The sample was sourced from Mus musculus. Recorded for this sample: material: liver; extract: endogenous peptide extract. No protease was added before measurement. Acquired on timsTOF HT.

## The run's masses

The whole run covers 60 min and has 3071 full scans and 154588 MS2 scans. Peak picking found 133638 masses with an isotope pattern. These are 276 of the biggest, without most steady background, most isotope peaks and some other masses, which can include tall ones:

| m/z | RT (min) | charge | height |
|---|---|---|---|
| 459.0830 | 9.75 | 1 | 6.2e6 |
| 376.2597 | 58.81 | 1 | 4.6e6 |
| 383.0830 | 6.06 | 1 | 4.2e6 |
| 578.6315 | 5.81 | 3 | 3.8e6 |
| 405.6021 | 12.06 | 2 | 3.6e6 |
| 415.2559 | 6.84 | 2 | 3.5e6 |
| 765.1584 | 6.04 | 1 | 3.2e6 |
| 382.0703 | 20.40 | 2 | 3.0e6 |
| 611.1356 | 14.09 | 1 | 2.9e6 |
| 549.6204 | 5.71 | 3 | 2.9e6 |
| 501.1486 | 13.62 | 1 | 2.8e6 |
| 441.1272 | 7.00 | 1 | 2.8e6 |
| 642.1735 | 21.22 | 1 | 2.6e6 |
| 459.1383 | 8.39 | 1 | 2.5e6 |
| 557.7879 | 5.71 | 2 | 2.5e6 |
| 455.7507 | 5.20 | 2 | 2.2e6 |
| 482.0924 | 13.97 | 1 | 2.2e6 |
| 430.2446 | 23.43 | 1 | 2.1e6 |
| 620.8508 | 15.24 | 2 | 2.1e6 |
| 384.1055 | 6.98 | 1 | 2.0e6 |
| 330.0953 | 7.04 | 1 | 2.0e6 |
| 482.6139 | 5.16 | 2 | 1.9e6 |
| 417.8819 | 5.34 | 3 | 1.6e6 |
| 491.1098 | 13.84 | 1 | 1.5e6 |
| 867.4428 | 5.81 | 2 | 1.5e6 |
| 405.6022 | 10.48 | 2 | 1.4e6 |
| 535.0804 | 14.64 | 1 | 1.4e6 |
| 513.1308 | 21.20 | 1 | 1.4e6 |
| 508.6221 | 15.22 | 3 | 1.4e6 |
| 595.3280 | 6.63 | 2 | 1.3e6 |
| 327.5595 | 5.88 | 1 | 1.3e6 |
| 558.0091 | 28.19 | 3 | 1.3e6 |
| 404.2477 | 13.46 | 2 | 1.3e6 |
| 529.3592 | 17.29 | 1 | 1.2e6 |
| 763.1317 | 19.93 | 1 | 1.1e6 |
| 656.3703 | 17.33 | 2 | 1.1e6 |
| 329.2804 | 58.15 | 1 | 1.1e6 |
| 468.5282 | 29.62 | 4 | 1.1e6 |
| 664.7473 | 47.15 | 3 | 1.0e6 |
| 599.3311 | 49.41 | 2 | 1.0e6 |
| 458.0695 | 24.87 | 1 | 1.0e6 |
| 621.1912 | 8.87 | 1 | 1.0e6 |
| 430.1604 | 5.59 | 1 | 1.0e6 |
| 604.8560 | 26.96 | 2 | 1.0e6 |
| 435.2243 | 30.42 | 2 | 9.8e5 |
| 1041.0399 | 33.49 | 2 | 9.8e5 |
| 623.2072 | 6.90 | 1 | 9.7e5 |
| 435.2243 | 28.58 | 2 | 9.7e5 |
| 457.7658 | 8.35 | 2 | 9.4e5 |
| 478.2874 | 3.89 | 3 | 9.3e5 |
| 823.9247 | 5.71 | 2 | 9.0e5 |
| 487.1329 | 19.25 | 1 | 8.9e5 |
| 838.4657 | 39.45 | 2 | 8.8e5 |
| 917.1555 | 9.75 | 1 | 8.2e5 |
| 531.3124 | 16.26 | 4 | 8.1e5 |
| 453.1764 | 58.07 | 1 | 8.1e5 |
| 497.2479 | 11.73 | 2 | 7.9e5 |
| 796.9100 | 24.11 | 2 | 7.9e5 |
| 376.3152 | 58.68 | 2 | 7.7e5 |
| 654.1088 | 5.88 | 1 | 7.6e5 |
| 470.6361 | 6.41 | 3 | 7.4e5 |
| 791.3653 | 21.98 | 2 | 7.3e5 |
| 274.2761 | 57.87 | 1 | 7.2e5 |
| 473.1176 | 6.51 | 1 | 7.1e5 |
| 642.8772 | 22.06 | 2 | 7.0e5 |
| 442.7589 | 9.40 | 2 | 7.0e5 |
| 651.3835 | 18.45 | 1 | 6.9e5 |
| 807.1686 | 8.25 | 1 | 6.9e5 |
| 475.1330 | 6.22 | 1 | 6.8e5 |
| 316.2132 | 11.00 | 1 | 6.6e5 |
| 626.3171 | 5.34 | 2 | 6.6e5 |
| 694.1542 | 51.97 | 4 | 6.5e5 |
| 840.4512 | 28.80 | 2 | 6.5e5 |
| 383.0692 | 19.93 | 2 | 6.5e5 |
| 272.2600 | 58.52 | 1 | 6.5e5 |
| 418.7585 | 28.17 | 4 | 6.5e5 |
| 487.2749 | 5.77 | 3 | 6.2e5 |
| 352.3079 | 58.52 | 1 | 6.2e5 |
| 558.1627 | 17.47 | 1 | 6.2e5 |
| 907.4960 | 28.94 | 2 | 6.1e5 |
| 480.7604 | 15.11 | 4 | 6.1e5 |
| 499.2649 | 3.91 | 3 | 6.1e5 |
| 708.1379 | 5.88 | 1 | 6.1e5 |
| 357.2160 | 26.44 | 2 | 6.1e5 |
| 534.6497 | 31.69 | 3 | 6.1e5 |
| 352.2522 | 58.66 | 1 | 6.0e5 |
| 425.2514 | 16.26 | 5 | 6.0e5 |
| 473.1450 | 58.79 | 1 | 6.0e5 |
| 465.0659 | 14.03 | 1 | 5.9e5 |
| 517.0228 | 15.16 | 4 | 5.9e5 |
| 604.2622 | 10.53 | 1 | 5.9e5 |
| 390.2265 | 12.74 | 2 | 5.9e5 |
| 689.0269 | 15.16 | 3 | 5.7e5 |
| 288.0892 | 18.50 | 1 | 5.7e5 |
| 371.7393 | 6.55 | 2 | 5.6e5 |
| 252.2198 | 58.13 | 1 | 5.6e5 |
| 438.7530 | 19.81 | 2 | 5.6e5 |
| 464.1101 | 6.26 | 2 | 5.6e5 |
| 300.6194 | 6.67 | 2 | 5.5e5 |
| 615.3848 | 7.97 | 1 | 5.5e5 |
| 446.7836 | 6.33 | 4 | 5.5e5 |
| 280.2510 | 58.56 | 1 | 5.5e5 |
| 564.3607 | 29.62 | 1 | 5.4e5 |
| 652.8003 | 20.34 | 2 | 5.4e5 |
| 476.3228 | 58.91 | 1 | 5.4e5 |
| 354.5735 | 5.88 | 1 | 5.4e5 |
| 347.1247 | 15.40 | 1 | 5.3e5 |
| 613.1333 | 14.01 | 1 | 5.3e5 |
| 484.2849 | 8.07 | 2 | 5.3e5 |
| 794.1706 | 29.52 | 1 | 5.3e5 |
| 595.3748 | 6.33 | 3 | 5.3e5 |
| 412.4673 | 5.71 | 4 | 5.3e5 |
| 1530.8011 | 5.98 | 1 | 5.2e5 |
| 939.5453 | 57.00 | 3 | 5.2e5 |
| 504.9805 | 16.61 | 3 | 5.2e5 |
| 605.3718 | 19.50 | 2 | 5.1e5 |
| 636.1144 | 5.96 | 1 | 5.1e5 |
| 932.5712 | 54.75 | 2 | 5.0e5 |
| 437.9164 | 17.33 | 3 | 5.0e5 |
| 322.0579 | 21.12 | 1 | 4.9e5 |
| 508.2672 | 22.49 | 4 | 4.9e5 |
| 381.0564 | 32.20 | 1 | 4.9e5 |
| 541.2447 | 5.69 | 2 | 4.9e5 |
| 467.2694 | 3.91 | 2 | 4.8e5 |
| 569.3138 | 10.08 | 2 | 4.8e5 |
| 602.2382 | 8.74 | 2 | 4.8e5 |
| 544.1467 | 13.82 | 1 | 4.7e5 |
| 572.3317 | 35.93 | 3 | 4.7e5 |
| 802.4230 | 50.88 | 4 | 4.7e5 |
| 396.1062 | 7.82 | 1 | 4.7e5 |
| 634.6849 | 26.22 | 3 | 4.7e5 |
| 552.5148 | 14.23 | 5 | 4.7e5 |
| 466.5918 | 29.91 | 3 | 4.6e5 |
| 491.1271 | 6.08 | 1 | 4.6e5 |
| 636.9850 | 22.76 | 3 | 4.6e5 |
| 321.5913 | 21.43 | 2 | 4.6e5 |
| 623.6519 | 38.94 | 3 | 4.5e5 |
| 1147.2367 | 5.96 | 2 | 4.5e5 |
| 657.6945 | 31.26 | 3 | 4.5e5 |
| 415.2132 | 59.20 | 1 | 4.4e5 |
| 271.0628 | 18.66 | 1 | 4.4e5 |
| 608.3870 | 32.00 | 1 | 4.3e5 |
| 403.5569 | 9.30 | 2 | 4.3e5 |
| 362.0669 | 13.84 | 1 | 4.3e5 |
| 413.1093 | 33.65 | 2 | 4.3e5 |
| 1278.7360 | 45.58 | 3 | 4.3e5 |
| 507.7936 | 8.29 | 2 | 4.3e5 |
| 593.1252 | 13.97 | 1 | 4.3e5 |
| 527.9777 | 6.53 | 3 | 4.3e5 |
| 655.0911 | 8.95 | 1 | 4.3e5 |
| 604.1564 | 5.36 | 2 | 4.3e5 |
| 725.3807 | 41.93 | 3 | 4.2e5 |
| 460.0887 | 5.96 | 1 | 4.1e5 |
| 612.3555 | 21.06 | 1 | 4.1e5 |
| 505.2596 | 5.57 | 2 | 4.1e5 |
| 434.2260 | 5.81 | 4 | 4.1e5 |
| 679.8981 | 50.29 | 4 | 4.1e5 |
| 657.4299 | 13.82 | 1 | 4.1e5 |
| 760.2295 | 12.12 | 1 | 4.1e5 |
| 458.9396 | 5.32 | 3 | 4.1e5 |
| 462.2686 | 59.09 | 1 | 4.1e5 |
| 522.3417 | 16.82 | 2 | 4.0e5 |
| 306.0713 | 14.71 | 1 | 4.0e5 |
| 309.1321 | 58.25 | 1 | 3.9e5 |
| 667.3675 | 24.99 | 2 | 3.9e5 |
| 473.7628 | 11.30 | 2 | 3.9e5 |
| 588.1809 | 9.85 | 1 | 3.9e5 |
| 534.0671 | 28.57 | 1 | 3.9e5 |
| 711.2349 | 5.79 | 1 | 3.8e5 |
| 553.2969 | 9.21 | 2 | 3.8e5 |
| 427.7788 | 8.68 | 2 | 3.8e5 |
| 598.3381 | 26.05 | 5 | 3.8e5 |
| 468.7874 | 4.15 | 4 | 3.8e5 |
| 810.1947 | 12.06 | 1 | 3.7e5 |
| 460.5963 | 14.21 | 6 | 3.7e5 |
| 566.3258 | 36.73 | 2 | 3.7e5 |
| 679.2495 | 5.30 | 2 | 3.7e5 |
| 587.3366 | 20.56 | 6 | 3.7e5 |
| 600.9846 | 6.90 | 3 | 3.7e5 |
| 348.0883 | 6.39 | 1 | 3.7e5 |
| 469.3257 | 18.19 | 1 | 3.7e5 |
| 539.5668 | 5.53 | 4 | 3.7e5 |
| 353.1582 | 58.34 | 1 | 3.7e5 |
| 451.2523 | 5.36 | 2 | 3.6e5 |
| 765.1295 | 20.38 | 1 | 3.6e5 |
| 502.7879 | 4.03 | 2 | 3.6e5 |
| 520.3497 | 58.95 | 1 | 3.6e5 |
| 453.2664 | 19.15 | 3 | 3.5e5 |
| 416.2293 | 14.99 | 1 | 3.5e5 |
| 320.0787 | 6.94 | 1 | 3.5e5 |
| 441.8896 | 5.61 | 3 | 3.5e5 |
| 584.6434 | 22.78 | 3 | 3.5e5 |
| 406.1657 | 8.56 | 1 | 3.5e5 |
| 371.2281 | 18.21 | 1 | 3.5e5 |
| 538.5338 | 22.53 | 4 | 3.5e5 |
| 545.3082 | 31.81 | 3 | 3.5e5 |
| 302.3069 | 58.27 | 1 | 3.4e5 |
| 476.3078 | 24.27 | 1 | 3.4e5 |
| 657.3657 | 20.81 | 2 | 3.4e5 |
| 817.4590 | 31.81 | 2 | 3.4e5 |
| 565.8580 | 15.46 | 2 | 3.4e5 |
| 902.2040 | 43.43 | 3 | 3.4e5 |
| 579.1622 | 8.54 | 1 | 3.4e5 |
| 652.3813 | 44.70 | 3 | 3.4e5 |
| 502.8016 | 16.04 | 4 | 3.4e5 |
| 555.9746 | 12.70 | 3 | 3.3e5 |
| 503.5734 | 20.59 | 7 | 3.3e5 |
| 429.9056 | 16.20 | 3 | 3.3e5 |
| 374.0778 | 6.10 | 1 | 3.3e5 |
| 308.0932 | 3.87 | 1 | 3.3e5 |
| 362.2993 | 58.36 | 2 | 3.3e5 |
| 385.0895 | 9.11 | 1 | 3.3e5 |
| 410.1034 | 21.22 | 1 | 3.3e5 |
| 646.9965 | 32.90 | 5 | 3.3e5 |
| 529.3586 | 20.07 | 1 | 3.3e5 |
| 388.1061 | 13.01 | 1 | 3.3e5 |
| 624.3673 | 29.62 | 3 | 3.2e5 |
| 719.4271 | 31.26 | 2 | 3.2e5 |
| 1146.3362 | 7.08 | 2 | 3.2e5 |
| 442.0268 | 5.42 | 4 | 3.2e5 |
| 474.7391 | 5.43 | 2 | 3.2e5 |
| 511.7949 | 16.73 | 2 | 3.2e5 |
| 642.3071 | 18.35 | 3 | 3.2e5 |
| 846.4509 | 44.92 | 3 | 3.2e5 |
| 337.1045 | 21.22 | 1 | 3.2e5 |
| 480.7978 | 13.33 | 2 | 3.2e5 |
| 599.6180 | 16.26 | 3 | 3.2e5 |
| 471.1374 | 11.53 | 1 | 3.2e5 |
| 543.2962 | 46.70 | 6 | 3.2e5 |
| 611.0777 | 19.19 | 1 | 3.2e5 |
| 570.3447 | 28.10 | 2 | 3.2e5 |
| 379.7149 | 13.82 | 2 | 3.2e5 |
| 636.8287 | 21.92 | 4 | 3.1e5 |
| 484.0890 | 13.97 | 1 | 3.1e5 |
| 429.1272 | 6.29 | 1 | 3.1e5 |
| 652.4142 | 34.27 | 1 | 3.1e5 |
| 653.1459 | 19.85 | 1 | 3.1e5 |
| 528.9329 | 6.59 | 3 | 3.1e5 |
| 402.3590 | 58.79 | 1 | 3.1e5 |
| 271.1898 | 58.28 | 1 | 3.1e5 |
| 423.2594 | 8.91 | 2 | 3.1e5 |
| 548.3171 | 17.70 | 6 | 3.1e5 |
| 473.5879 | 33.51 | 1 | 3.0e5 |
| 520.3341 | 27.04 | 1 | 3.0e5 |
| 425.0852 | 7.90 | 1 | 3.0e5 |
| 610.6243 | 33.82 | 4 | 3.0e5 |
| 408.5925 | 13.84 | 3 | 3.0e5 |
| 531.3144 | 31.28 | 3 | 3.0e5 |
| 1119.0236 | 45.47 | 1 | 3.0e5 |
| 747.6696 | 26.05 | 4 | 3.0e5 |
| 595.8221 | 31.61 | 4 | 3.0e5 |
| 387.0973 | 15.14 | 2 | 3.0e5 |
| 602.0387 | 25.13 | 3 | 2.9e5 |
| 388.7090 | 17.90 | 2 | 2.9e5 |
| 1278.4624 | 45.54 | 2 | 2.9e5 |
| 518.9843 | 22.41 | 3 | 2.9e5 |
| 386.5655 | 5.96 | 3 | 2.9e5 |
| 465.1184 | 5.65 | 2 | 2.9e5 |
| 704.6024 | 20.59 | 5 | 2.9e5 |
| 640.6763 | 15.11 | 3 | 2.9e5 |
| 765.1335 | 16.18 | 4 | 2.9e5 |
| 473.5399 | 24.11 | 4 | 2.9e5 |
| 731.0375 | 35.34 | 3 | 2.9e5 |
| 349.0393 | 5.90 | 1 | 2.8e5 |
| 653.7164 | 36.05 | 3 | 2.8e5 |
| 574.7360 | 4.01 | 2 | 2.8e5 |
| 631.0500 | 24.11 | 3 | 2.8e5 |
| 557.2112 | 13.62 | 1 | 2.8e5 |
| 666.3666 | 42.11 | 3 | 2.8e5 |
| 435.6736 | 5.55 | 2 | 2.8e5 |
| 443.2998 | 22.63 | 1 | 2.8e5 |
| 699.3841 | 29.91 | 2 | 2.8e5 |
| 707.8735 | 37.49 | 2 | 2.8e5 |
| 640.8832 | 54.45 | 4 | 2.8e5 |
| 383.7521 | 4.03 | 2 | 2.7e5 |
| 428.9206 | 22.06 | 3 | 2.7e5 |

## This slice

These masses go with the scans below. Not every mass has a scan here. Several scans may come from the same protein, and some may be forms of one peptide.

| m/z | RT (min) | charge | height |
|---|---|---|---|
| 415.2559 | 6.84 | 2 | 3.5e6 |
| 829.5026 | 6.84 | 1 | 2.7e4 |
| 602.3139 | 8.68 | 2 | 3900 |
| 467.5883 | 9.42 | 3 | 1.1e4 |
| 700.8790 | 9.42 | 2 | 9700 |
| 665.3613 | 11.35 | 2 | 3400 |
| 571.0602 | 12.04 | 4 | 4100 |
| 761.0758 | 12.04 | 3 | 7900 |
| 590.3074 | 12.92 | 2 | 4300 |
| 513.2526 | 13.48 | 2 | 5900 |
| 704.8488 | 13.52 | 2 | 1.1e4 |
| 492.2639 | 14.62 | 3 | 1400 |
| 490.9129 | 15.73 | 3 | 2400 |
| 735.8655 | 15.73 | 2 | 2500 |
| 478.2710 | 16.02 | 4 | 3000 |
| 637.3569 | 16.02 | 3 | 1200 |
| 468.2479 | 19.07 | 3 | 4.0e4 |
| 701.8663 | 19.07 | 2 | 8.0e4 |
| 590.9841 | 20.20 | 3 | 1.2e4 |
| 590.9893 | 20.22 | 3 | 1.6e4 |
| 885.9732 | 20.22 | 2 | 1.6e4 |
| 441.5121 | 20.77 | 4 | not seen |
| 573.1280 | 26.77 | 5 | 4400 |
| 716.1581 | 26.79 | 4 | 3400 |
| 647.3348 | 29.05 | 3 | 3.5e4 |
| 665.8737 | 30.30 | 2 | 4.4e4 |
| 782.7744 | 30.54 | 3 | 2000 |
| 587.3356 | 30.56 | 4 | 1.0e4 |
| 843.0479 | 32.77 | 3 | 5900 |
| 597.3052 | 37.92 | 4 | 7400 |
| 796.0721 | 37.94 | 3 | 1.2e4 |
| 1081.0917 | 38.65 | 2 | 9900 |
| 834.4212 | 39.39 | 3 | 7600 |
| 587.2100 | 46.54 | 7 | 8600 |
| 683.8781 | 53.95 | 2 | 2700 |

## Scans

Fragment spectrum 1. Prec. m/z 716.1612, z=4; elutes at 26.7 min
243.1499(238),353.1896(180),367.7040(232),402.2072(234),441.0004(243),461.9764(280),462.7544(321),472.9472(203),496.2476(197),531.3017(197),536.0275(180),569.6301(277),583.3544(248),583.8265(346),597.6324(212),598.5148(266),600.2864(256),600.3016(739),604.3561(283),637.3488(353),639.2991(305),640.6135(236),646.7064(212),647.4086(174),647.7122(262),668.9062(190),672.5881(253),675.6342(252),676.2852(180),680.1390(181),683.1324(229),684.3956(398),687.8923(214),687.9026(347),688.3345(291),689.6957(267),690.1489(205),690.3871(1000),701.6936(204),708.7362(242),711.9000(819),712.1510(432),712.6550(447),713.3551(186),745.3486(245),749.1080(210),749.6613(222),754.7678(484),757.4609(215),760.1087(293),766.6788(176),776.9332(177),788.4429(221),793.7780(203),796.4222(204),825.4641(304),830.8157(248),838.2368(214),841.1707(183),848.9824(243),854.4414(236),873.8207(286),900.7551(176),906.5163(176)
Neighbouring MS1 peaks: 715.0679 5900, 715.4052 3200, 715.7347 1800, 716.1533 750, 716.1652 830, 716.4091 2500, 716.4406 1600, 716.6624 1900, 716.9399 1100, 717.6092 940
Peak identities:
- y9^2+, 604.3561
- y13^2+, 848.9824
- y15^3+, 646.7064
- y18^3+, 754.7678
- y20^3+, 830.8157
- y21^3+, 873.8207
- b2, 243.1499
- b5, 600.3016
- b7, 796.4222
- p-NH3^4+, 711.9000
- p-NH3^4+ isotope, 712.1510
Peptide call: NKELDPVQKLFVDKIREYKSKRQ
Posterior probability: 90%

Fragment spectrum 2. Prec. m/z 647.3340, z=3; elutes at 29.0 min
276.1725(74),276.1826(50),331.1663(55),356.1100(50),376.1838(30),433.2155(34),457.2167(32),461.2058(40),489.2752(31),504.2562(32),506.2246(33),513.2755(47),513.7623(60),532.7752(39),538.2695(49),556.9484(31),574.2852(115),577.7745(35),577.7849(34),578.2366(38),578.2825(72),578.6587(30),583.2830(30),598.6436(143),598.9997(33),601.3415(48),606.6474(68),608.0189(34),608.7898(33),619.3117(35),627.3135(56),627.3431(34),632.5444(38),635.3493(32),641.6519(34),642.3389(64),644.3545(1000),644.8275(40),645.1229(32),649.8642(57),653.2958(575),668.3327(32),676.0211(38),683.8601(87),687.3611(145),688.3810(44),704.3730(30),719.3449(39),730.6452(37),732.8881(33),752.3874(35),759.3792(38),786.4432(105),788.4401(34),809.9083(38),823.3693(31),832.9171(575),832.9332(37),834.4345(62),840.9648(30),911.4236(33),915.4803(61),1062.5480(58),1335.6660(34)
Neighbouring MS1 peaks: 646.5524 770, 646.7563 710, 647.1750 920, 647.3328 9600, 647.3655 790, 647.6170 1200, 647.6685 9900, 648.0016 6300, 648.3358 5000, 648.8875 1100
Peak identities:
- y3, 331.1663
- y5, 574.2852
- y6, 687.3611
- y7, 786.4432
- y8, 915.4803
- y9, 1062.5480
- y11^2+, 644.3545
- y13^2+, 759.3792
- y14^2+, 832.9171
- b2, 276.1725
- b4, 538.2695
- b5, 653.2958
- b9^2+, 577.7745
- b10^2+, 627.3135
- b11^2+, 683.8601
- y11-H2O^2+, 635.3493
- b8-H2O^2+, 504.2562
- p-NH3^3+, 641.6519
- FEVI internal, 489.2752
- KFDD internal, 506.2246
- PKFEV internal, 601.3415
Peptide call: FKFDDPKFEVIDKPQS
Posterior probability: 99%

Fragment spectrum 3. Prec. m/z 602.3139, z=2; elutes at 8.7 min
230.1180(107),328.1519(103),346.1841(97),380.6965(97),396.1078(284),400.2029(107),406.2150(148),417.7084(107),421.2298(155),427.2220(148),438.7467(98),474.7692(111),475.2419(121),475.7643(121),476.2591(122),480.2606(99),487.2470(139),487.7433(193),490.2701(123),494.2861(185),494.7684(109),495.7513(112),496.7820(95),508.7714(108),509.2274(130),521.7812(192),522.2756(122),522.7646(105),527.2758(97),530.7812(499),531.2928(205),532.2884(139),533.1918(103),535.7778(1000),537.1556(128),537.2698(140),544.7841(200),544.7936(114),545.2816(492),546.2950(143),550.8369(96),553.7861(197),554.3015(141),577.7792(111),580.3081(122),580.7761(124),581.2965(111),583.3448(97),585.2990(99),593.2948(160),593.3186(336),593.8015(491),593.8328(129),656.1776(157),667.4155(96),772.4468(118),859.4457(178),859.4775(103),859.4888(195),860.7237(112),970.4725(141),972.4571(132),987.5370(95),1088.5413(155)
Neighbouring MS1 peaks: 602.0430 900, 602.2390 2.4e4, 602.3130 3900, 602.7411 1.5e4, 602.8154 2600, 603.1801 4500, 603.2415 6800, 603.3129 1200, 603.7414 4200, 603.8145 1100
Peak identities:
- y7, 859.4775
- y8, 987.5370
- y9^2+, 544.7936
- b6^2+, 380.6965
- b7, 859.4457
- b9, 1088.5413
- b9^2+, 544.7841
- y3-NH3, 328.1519
- y4-NH3, 427.2220
- b8-NH3, 970.4725
- b9-H2O^2+, 535.7778
- p-H2O^2+, 593.2948
- p-NH3^2+, 593.8015
Peptide call: DTQKRMVQTP
Posterior probability: 99%

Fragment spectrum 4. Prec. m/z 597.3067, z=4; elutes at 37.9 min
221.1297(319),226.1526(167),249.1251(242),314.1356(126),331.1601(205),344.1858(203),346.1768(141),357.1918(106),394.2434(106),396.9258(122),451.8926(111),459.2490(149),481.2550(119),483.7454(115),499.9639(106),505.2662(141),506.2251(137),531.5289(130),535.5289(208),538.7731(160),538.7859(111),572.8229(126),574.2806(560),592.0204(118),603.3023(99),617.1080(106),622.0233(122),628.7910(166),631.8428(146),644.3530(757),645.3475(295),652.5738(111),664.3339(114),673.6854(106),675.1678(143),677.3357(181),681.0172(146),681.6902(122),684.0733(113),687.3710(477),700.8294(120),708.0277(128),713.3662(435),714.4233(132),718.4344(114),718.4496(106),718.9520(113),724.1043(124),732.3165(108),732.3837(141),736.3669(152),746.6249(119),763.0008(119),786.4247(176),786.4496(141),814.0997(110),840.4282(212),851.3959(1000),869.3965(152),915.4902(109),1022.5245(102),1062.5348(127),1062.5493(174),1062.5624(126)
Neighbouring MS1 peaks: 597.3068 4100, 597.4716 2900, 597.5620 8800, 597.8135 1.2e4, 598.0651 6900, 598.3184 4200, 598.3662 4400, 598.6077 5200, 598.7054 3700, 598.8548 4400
Relative to scan 2, the neutral mass is about 446.22 Da heavier. The peaks in common include that scan's y3, y5, y6, y7, y8, y9 and y11^2+.
Peak identities:
- y3, 331.1601
- y4, 459.2490
- y5, 574.2806
- y6, 687.3710
- y6^2+, 344.1858
- y7, 786.4247
- y8, 915.4902
- y9, 1062.5493
- y11^2+, 644.3530
- y17^3+, 681.0172
- y18^3+, 713.3662
- b2, 249.1251
- b3, 346.1768
- b12^2+, 736.3669
- y3-NH3, 314.1356
- b8-H2O^2+, 483.7454
- a2, 221.1297
- KFDD internal, 506.2251
- PKFEVI internal, 714.4233
Peptide call: TFPTFKFDDPKFEVIDKPQS
Posterior probability: 99%

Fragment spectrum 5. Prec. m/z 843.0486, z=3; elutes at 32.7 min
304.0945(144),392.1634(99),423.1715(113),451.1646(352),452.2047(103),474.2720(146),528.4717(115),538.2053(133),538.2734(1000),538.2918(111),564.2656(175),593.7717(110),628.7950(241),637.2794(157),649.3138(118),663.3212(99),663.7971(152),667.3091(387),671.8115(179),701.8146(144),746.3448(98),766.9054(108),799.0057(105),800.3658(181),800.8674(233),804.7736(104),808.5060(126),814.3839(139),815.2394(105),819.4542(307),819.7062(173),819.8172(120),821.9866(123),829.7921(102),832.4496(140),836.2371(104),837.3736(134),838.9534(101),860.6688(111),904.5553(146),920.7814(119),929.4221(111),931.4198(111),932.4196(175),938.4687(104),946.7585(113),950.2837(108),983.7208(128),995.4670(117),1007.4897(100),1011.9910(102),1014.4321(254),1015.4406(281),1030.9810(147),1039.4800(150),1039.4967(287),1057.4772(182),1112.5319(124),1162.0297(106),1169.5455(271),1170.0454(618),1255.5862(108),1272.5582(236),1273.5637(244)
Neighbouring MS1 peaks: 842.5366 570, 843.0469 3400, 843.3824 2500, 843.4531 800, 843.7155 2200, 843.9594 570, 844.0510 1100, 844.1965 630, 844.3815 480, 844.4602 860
Peak identities:
- y9, 1014.4321
- y10^2+, 564.2656
- y11, 1255.5862
- y16^2+, 931.4198
- y17^2+, 995.4670
- b10, 1272.5582
- b13^2+, 814.3839
- b19^2+, 1169.5455
- p-NH3^3+, 837.3736
- y9 isotope, 1015.4406
- b19^2+ isotope, 1170.0454
- b10 isotope, 1273.5637
Peptide call: FENFQYESRAQINHNIAM[Oxidation]QNG
Posterior probability: 90%

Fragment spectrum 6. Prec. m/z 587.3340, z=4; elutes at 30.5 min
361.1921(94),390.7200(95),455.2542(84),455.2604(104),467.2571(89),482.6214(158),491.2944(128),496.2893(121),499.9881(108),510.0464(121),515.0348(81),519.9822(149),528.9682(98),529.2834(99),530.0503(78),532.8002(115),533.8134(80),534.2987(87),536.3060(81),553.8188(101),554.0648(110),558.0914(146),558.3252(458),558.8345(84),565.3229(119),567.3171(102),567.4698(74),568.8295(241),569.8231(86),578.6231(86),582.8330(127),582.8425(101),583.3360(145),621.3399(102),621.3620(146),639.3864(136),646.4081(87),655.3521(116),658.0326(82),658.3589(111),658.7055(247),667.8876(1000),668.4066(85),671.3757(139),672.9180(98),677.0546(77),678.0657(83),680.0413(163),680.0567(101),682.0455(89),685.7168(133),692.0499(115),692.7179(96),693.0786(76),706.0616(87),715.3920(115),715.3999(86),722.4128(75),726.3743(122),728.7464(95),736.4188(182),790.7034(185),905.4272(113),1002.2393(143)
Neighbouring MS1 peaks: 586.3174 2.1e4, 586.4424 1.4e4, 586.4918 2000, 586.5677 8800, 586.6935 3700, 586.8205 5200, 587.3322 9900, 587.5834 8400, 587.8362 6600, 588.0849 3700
Peak identities:
- b8^2+, 455.2542
- b11^2+, 582.8330
- b13^2+, 667.8876
- b14^2+, 736.4188
- b15^3+, 528.9682
- b16^3+, 567.3171
- b19^3+, 658.0326
- b21^3+, 715.3920
- b5-NH3, 565.3229
- b11^2+ isotope, 583.3360
Peptide call: [Acetyl]-AGRRVNVNVGVLGHIDSGKTALA
Posterior probability: 90%

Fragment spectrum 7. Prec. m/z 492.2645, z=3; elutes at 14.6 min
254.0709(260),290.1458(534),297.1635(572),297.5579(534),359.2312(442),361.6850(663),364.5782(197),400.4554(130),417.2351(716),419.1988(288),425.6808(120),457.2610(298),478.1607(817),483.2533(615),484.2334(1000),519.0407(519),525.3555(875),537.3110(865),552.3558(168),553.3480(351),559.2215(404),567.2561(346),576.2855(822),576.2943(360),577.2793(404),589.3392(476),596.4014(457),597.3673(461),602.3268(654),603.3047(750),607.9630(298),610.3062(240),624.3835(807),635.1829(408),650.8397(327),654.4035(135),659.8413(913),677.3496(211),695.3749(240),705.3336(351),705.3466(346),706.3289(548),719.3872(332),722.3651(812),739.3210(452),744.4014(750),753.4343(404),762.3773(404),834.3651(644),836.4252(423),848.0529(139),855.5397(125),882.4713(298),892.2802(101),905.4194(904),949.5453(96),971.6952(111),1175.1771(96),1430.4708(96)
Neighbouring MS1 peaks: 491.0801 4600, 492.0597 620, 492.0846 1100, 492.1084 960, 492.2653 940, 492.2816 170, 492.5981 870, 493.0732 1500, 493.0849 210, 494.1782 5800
Peak identities:
- y2, 290.1458
- y4^2+, 297.1635
- y5, 722.3651
- y5^2+, 361.6850
- y10^2+, 603.3047
- y11^2+, 659.8413
- b5, 553.3480
- b6, 624.3835
- b7, 753.4343
- b8, 882.4713
- b11^2+, 650.8397
- y4-NH3, 576.2855
- y5-NH3, 705.3336
- y6-NH3, 834.3651
- y7-NH3, 905.4194
- a5, 525.3555
Peptide call: RLSPVAEEFRDR
Posterior probability: 99%

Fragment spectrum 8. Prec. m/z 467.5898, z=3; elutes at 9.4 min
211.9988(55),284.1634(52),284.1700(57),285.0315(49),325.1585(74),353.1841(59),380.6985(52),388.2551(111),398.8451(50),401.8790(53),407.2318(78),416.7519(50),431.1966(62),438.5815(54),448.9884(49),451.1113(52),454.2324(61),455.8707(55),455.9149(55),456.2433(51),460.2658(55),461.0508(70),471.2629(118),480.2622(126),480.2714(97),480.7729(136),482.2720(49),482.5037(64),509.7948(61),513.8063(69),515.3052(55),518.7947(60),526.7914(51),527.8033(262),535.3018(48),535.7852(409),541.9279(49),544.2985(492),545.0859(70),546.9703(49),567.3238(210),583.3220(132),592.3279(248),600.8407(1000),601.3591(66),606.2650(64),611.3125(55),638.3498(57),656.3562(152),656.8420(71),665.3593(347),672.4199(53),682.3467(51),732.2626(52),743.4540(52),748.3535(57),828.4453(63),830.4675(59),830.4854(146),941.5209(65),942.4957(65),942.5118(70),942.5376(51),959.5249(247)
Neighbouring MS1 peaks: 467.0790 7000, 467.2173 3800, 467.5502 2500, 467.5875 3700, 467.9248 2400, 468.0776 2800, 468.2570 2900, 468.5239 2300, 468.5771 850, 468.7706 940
Peak identities:
- y3, 388.2551
- y5, 672.4199
- y6, 743.4540
- y7, 830.4854
- y8, 959.5249
- y8^2+, 480.2714
- y9^2+, 544.2985
- y10^2+, 600.8407
- y11^2+, 665.3593
- y7-NH3^2+, 407.2318
- y8-H2O, 941.5209
- y8-NH3, 942.4957
- y8-H2O^2+, 471.2629
- y9-NH3^2+, 535.7852
- y10-NH3^2+, 592.3279
- y11-H2O^2+, 656.3562
- y11-NH3^2+, 656.8420
Peptide call: AELQESARQKLQ
Posterior probability: 99%

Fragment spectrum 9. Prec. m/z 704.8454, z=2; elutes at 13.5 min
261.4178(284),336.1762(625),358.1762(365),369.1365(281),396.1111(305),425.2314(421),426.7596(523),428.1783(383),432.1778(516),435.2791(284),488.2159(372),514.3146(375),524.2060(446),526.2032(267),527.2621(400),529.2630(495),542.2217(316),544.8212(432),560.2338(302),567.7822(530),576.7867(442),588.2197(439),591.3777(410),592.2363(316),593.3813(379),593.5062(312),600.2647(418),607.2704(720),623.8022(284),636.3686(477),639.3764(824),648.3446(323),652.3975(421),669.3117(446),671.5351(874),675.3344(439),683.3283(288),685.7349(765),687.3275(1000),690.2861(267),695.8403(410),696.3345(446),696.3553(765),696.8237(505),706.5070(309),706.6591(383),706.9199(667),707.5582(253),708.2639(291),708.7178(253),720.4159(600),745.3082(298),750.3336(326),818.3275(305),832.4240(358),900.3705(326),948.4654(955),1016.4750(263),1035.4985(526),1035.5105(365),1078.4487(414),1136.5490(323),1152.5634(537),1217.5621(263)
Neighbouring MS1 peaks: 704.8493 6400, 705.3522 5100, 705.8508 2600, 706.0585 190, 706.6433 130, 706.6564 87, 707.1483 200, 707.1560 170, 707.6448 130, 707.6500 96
Peak identities:
- y3, 435.2791
- y4, 591.3777
- y5, 720.4159
- y6^2+, 425.2314
- y9, 1152.5634
- y9^2+, 576.7867
- b4, 358.1762
- b6, 560.2338
- b8, 818.3275
- y6-NH3, 832.4240
- y9-H2O^2+, 567.7822
- b5-NH3, 428.1783
- b6-H2O, 542.2217
- b11-NH3, 1217.5621
- p-H2O^2+, 695.8403
- p-NH3^2+, 696.3345
- QTSD internal, 432.1778
Peptide call: GAQTSDEERFLR
Posterior probability: 99%

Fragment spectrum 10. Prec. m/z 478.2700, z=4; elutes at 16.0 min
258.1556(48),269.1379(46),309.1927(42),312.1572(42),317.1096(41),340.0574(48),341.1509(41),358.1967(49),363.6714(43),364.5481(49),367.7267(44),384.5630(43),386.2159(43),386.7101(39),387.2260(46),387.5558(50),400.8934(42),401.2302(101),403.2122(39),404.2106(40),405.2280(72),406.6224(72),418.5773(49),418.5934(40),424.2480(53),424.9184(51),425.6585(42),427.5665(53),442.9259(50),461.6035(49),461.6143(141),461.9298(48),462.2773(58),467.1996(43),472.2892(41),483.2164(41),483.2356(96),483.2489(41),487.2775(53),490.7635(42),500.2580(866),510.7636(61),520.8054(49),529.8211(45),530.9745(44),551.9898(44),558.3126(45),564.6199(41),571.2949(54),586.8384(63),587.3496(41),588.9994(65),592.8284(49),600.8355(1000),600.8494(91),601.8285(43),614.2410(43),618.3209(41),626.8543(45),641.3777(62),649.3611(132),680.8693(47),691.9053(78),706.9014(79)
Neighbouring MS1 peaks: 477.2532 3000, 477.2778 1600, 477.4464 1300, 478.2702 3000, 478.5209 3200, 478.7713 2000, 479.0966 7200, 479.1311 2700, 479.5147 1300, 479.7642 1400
Peak identities:
- y4, 403.2122
- y5, 500.2580
- b7^2+, 487.2775
- b9^2+, 600.8355
- b9^3+, 400.8934
- b10^2+, 649.3611
- y5-NH3, 483.2356
- y8-NH3^2+, 404.2106
Peptide call: [Acetyl]-SQFKRQRINPLPGGRN
Posterior probability: 90%

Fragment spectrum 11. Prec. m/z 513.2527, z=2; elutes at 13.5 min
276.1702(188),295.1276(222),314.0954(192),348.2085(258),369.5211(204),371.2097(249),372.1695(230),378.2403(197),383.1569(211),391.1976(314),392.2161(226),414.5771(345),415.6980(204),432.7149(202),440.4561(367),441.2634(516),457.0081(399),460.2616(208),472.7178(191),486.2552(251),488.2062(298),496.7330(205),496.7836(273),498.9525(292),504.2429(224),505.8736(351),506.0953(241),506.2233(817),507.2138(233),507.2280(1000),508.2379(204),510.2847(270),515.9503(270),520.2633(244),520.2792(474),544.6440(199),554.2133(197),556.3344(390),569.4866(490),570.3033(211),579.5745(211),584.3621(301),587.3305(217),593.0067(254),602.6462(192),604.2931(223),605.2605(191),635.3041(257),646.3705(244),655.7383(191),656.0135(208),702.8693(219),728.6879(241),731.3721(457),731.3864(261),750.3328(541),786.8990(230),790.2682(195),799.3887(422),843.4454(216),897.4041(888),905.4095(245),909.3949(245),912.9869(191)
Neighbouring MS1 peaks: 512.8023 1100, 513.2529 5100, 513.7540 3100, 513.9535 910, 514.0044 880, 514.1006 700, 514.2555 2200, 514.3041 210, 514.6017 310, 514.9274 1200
Peak identities:
- y2, 295.1276
- y4, 520.2792
- y5, 635.3041
- y6, 750.3328
- y7, 897.4041
- b2, 276.1702
- b3, 391.1976
- b4, 506.2233
- b6, 731.3721
- b4-H2O, 488.2062
- p-H2O^2+, 504.2429
Peptide call: KFDDPKFE
Posterior probability: 99%

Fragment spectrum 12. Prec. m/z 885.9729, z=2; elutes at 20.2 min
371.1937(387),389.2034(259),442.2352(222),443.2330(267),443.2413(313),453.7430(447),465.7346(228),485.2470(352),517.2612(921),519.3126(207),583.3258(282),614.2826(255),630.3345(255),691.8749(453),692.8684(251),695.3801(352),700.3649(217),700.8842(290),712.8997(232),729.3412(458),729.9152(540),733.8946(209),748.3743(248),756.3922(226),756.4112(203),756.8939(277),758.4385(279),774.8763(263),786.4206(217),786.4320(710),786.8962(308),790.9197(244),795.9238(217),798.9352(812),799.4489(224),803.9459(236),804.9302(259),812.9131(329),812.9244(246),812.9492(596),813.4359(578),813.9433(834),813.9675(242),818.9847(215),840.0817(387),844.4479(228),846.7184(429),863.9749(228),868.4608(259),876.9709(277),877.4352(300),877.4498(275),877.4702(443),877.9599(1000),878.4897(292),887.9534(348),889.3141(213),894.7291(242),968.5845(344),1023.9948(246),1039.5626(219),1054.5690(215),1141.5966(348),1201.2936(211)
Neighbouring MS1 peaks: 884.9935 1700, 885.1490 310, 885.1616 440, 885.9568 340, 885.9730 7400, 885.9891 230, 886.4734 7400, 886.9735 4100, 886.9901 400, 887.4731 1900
Peak identities:
- y3, 389.2034
- y4, 517.2612
- y5, 630.3345
- y6, 758.4385
- b4, 442.2352
- b7, 729.3412
- b8^2+, 443.2330
- b10, 1141.5966
- b12^2+, 691.8749
- b13^2+, 756.3922
- b14^2+, 812.9244
- y3-H2O, 371.1937
- p-H2O^2+, 876.9709
- p-NH3^2+, 877.4498
- b13^2+ isotope, 756.8939
- p-H2O^2+ isotope, 877.4702
Peptide call: AELQESARQKLQELQ
Posterior probability: 99%

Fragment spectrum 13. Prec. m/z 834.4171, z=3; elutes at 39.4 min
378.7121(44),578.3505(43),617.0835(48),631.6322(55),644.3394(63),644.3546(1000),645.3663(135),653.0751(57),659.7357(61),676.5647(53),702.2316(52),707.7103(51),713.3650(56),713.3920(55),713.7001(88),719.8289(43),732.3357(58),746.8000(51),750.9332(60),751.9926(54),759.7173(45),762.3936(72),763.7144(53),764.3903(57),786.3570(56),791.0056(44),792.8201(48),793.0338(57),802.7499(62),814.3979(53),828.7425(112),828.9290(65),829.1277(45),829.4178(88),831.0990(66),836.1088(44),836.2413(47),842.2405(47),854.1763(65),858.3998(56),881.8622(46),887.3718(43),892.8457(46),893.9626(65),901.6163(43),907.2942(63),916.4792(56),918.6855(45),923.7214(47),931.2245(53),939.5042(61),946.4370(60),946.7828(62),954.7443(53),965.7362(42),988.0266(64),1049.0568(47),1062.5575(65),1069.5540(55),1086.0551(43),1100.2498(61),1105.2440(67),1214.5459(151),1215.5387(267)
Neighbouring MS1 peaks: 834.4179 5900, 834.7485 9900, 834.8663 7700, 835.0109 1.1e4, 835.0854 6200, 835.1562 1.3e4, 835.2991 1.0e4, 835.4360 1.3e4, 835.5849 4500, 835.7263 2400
Relative to scan 2, this peptide measures about 561.25 Da heavier. The peaks in common include scan 2's y9 and y11^2+. Shifted by that mass, divided by the ion's charge: scan 2's b5 to 1214.5459 (b10 here), b9^2+ to 858.3998 (b14^2+ here).
Peak identities:
- y9, 1062.5575
- y11^2+, 644.3546
- y18^2+, 1069.5540
- y19^3+, 762.3936
- b10, 1214.5459
- b14^2+, 858.3998
- b18^2+, 1086.0551
- p-NH3^3+, 828.7425
Peptide call: DTFPTFKFDDPKFEVIDKPQS
Posterior probability: 90%

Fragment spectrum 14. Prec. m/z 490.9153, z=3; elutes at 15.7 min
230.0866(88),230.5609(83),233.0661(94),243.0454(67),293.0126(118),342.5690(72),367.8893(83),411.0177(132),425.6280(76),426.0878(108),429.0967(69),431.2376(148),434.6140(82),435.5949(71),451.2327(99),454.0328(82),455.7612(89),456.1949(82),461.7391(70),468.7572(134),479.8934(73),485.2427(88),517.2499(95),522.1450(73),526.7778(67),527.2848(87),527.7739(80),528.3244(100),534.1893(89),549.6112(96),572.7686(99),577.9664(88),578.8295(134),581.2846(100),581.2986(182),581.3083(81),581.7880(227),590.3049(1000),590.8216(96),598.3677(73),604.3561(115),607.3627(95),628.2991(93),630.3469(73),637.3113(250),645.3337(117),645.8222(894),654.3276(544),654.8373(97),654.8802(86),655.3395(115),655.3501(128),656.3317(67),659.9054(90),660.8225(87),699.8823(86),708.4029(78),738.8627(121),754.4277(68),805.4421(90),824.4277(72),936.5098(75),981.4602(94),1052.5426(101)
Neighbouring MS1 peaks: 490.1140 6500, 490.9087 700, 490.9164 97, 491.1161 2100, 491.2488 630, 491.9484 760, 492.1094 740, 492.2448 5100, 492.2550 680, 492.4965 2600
Peak identities:
- y5, 708.4029
- y7, 936.5098
- y7^2+, 468.7572
- y9^2+, 590.3049
- y10^2+, 654.3276
- b9^2+, 581.2846
- y9-H2O^2+, 581.2986
- y9-NH3^2+, 581.7880
- y10-H2O^2+, 645.3337
- y10-NH3^2+, 645.8222
- b9-NH3^2+, 572.7686
- p-NH3^3+, 485.2427
Peptide call: YQQDLDRELYK
Posterior probability: 98%

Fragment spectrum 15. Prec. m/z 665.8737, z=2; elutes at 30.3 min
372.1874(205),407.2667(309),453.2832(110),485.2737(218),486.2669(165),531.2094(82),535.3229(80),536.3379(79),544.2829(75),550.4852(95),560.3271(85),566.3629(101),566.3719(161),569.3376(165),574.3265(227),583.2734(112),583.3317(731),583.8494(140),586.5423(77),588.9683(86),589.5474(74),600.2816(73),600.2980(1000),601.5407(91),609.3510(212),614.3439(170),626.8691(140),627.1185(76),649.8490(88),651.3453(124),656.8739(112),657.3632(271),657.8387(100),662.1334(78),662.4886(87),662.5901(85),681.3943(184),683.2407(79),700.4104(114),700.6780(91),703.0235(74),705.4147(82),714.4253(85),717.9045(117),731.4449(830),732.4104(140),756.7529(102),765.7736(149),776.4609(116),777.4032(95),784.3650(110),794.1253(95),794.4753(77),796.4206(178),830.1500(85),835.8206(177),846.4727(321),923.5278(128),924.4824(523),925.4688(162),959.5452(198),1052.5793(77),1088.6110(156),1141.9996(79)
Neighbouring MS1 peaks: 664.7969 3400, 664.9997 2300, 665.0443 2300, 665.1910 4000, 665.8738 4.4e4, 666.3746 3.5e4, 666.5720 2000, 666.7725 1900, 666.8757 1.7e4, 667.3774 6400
Peak identities:
- y3, 407.2667
- y4, 535.3229
- y6, 731.4449
- y7, 846.4727
- y8, 959.5452
- y9, 1088.6110
- b3, 372.1874
- b4, 485.2737
- b5, 600.2980
- b7, 796.4206
- b8, 924.4824
- b9, 1052.5793
- b10^2+, 583.3317
- y6-NH3, 714.4253
- b5-NH3, 583.2734
- b10-H2O^2+, 574.3265
- p-H2O^2+, 656.8739
- p-NH3^2+, 657.3632
- PVQK internal, 453.2832
- PVQKL internal, 566.3629
Peptide call: NKELDPVQKLF
Posterior probability: 99%

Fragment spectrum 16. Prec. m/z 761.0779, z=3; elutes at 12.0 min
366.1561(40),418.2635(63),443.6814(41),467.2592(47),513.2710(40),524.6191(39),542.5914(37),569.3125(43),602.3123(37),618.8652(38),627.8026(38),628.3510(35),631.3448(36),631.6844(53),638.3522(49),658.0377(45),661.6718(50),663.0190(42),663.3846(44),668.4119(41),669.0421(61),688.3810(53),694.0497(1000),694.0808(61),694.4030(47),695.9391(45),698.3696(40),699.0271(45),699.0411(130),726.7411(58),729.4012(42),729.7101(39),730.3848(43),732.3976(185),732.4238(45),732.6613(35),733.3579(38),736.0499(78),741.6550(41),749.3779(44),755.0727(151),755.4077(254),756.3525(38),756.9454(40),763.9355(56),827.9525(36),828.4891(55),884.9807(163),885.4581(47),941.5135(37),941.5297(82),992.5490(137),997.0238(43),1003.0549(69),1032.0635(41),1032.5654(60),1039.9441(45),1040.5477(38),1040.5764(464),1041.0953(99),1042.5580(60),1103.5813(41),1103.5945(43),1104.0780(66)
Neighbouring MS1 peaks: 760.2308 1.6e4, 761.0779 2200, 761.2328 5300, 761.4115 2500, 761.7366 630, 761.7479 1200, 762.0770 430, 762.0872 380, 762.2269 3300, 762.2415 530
Peak identities:
- y4, 418.2635
- y6, 668.4119
- y14^2+, 827.9525
- y15^2+, 884.9807
- y16^2+, 941.5135
- y18^2+, 1040.5764
- y18^3+, 694.0497
- b5, 513.2710
- b7, 756.3525
- b19^2+, 1103.5945
- y18-NH3^2+, 1032.0635
- p-H2O^3+, 755.0727
- p-NH3^3+, 755.4077
- y18-NH3^2+ isotope, 1032.5654
Peptide call: SNPTLNEYHTRAKTHLKTLG
Posterior probability: 90%

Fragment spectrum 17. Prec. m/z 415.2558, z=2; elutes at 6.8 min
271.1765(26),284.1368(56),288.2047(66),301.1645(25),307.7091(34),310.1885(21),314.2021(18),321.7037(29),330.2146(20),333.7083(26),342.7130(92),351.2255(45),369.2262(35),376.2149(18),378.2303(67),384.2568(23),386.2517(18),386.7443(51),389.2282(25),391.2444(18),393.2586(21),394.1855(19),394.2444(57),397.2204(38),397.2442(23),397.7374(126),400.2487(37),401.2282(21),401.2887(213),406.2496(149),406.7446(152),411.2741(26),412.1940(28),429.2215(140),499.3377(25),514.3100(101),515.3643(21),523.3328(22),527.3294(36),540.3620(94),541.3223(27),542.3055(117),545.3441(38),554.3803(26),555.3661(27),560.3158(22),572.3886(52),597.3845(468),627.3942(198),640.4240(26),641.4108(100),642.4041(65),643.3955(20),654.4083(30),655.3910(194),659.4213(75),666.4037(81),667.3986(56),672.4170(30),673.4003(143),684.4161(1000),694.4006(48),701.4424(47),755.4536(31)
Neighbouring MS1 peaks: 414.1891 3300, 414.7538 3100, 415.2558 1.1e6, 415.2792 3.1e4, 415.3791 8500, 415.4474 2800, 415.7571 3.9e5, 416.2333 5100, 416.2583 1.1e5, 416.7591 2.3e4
Peak identities:
- y2, 288.2047
- y3, 401.2887
- y5^2+, 307.7091
- y6, 701.4424
- y6^2+, 351.2255
- y7^2+, 386.7443
- b5, 429.2215
- b6, 542.3055
- b7, 655.3910
- y2-NH3, 271.1765
- y4-NH3, 540.3620
- y5-NH3, 597.3845
- y6-NH3, 684.4161
- y6-NH3^2+, 342.7130
- y7-NH3, 755.4536
- y7-NH3^2+, 378.2303
- b5-NH3, 412.1940
- a5, 401.2282
- a6, 514.3100
- a7, 627.3942
- p-H2O^2+, 406.2496
- p-NH3^2+, 406.7446
- SGR internal, 301.1645
Peptide call: GASGRLLR
Posterior probability: 90%

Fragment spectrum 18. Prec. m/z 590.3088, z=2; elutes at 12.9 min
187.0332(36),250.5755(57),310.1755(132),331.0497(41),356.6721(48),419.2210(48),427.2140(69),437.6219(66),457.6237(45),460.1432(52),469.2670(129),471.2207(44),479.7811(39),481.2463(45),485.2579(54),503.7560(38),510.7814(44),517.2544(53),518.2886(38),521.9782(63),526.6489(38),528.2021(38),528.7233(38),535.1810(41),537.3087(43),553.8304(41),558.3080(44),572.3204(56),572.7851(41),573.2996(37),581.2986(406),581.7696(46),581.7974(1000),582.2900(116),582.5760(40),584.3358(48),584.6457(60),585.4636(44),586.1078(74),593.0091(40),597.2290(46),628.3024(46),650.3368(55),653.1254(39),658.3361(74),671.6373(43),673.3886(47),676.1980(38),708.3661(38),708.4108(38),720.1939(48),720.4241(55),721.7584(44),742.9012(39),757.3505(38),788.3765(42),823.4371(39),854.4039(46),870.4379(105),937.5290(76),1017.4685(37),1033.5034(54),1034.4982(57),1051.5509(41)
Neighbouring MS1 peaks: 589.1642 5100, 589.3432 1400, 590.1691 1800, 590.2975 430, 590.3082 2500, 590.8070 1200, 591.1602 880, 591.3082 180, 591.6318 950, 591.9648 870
Peak identities:
- y2, 310.1755
- y5, 708.4108
- y6, 823.4371
- y8, 1051.5509
- b6, 757.3505
- b7, 870.4379
- b8, 1033.5034
- b8^2+, 517.2544
- b7-NH3^2+, 427.2140
- p-H2O^2+, 581.2986
- p-NH3^2+, 581.7974
- b8 isotope, 1034.4982
Peptide call: QDLDRELYK
Posterior probability: 99%

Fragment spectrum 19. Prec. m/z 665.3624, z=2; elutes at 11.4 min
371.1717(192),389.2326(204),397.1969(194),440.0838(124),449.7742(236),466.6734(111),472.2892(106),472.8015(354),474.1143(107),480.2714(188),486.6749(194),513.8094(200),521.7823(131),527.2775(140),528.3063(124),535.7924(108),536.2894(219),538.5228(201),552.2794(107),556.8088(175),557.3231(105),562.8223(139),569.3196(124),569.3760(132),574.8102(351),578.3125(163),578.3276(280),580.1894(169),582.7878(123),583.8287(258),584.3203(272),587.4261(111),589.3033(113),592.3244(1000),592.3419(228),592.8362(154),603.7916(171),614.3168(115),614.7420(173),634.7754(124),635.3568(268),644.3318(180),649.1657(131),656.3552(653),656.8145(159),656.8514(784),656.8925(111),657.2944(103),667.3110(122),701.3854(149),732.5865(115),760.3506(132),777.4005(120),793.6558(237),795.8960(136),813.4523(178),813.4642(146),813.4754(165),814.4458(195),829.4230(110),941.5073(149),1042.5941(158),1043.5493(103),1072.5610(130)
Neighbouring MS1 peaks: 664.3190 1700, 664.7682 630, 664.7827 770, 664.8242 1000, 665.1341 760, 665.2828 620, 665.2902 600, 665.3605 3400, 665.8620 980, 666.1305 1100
Peak identities:
- y8, 1042.5941
- y9^2+, 557.3231
- b7, 813.4523
- b8, 941.5073
- b9^2+, 535.7924
- b10^2+, 592.3244
- b9-NH3^2+, 527.2775
- p-H2O^2+, 656.3552
- p-NH3^2+, 656.8514
Peptide call: ESARQKLQELQ
Posterior probability: 95%

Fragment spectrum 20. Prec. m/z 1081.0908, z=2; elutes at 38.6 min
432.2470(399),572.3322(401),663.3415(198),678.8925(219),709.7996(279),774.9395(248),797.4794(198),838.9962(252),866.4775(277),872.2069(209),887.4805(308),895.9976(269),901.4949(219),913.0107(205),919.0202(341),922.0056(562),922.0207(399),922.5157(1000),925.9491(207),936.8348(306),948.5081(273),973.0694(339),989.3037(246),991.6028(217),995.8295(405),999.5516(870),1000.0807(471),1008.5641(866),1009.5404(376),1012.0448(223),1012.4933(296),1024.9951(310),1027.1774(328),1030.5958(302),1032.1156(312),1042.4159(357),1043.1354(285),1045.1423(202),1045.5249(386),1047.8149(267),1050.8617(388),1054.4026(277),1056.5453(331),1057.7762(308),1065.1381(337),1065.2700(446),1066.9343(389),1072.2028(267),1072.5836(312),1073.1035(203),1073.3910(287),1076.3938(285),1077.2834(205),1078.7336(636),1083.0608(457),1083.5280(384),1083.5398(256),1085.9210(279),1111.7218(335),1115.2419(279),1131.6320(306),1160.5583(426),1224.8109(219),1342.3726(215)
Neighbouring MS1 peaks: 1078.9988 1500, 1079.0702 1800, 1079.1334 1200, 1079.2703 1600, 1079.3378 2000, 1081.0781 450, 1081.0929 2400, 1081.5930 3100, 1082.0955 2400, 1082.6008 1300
Peak identities:
- y4, 432.2470
- y9, 948.5081
- b5, 572.3322
- b17^2+, 922.0056
- y10-H2O, 1045.5249
- b17-H2O^2+, 913.0107
- b19-NH3^2+, 999.5516
- p-NH3^2+, 1072.5836
Peptide call: TLKTQVQSVIDKASETLTAQ
Posterior probability: 50%
Alternatives: RSMRTIWVTGKGLSAREAAA - 5%

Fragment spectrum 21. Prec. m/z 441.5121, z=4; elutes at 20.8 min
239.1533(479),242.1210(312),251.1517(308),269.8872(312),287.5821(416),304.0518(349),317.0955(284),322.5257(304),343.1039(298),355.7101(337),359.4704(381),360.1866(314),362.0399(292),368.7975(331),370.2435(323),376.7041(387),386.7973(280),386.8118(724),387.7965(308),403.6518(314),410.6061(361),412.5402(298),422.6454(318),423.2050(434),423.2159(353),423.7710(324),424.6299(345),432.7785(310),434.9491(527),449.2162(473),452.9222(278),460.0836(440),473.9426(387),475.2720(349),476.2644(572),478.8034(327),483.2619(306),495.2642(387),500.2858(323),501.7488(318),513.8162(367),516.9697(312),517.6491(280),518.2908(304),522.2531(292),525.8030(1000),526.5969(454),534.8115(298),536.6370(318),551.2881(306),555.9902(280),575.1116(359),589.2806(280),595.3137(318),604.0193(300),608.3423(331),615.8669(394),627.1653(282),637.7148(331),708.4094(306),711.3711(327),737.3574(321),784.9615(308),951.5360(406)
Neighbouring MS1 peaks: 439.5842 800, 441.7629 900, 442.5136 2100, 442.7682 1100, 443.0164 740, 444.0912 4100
Peak identities:
- y4, 595.3137
- y5, 708.4094
- y7, 951.5360
- y7^2+, 476.2644
- y8^2+, 525.8030
- y13^3+, 555.9902
Peptide call: PVQKLFVDKIREYK
Posterior probability: 90%

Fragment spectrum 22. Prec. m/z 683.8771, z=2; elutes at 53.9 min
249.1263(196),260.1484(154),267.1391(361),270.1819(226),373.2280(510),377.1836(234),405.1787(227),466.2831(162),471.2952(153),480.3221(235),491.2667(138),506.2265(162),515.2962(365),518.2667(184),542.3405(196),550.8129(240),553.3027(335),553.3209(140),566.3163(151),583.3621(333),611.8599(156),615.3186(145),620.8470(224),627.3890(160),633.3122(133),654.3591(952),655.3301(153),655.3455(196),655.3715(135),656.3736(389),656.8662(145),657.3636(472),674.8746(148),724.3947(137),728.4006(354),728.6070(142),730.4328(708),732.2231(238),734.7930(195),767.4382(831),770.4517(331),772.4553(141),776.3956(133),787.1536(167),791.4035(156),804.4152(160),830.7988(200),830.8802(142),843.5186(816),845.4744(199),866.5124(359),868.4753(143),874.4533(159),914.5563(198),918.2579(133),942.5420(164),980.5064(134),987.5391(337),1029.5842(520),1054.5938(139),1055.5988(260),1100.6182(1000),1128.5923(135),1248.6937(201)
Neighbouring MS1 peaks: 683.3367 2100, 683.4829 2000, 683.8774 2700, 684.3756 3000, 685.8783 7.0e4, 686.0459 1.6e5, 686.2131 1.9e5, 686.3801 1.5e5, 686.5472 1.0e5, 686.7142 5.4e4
Peak identities:
- y2, 267.1391
- b3, 373.2280
- b5, 583.3621
- b6, 730.4328
- b7, 843.5186
- b8, 914.5563
- b9, 1029.5842
- b9^2+, 515.2962
- b10, 1100.6182
- b10^2+, 550.8129
- y2-H2O, 249.1263
- y5-H2O, 506.2265
- p-H2O^2+, 674.8746
- ADAF internal, 405.1787
- LPIF internal, 471.2952
- PIFIAD internal, 657.3636
Peptide call: MKLPIFIADAFT
Posterior probability: 99%

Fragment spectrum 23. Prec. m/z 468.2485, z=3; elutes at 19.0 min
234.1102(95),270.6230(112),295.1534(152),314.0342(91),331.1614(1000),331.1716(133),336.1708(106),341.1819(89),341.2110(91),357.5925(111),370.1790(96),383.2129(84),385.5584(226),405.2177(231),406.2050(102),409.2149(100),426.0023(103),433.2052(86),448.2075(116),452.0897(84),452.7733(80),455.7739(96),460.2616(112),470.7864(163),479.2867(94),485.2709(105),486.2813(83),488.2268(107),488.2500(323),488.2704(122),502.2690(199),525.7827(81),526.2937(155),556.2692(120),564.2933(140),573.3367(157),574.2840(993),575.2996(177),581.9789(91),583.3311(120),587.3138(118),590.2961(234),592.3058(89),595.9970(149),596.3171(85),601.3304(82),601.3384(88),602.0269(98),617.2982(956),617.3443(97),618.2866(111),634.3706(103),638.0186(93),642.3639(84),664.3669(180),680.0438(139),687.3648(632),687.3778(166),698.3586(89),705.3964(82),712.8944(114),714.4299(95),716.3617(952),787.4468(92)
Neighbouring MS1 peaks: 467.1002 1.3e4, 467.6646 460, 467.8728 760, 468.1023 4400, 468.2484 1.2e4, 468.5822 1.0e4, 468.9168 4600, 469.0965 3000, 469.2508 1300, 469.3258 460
Compared with scan 2, this peptide measures about 537.26 Da lighter. Recurring here: that scan's y3, y5 and y6.
Peak identities:
- y2, 234.1102
- y3, 331.1614
- y5, 574.2840
- y6, 687.3648
- b3, 341.1819
- b4, 488.2500
- b5, 617.2982
- b6, 716.3617
- y5-H2O, 556.2692
- y10-NH3^2+, 587.3138
- PKFE internal, 502.2690
- PKFEV internal, 601.3384
Peptide call: DPKFEVIDKPQS
Posterior probability: 99%

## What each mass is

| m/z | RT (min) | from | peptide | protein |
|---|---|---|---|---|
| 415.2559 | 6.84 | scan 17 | GASGRLLR | Ak3 |
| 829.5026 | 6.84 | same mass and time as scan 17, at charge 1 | GASGRLLR | Ak3 |
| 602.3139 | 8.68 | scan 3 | DTQKRMVQTP | Eefsec |
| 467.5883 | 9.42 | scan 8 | AELQESARQKLQ | Apoa1 |
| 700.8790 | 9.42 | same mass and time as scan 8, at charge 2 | AELQESARQKLQ | Apoa1 |
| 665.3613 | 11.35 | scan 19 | ESARQKLQELQ | Apoa1 |
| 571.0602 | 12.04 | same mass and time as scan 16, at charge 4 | SNPTLNEYHTRAKTHLKTLG | Apoa1 |
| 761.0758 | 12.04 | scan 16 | SNPTLNEYHTRAKTHLKTLG | Apoa1 |
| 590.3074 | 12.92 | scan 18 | QDLDRELYK | Atp5pf |
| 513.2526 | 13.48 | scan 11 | KFDDPKFE | Atp5pf |
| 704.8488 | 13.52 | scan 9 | GAQTSDEERFLR | Slirp |
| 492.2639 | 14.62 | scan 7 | RLSPVAEEFRDR | Apoa1 |
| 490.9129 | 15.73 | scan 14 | YQQDLDRELYK | Atp5pf |
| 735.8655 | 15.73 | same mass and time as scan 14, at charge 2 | YQQDLDRELYK | Atp5pf |
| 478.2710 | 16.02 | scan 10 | [Acetyl]-SQFKRQRINPLPGGRN | Ccar2 |
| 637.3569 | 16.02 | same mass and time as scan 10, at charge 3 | [Acetyl]-SQFKRQRINPLPGGRN | Ccar2 |
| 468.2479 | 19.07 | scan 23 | DPKFEVIDKPQS | Atp5pf |
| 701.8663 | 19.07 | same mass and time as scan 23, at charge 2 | DPKFEVIDKPQS | Atp5pf |
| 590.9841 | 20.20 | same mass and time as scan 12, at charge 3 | AELQESARQKLQELQ | Apoa1 |
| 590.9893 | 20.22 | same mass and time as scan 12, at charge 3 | AELQESARQKLQELQ | Apoa1 |
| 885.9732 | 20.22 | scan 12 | AELQESARQKLQELQ | Apoa1 |
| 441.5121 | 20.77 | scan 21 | PVQKLFVDKIREYK | Atp5pf |
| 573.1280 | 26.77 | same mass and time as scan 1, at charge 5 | NKELDPVQKLFVDKIREYKSKRQ | Atp5pf |
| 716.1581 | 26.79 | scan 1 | NKELDPVQKLFVDKIREYKSKRQ | Atp5pf |
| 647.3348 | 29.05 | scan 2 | FKFDDPKFEVIDKPQS | Atp5pf |
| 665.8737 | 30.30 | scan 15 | NKELDPVQKLF | Atp5pf |
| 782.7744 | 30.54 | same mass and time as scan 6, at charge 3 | [Acetyl]-AGRRVNVNVGVLGHIDSGKTALA | Eefsec |
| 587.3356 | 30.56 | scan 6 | [Acetyl]-AGRRVNVNVGVLGHIDSGKTALA | Eefsec |
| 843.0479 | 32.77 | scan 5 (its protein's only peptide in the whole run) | FENFQYESRAQINHNIAM[Oxidation]QNG | Myoz2 (rests on one peptide) |
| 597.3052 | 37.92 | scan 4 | TFPTFKFDDPKFEVIDKPQS | Atp5pf |
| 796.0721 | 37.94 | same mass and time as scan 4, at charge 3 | TFPTFKFDDPKFEVIDKPQS | Atp5pf |
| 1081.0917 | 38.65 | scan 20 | TLKTQVQSVIDKASETLTAQ (uncertain) | Apoa1, if the peptide is right |
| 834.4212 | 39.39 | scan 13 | DTFPTFKFDDPKFEVIDKPQS | Atp5pf |
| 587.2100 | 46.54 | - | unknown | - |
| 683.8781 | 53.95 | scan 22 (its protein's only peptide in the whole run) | MKLPIFIADAFT | Pbld1 (or a close relative) (rests on one peptide) |

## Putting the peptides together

- Scans 1, 2, 4, 11, 13, 14, 15, 18, 21 and 23: 10 peptides of ATP synthase peripheral stalk subunit F6, mitochondrial (Atp5pf, P97450). These scans cover residues 33-55, 67-77 and 88-108 of its 108 residues.
- Scans 3 and 6: 2 peptides of Selenocysteine-specific elongation factor (Eefsec, Q9JHW4). These scans cover residues 2-24 and 574-583 of its 583 residues.
- Scans 7, 8, 12, 16 and 19: 5 peptides of Apolipoprotein A-I (Apoa1, Q00623). These scans cover residues 147-161, 163-174 and 206-225 of its 264 residues. Scan 20 may belong here too.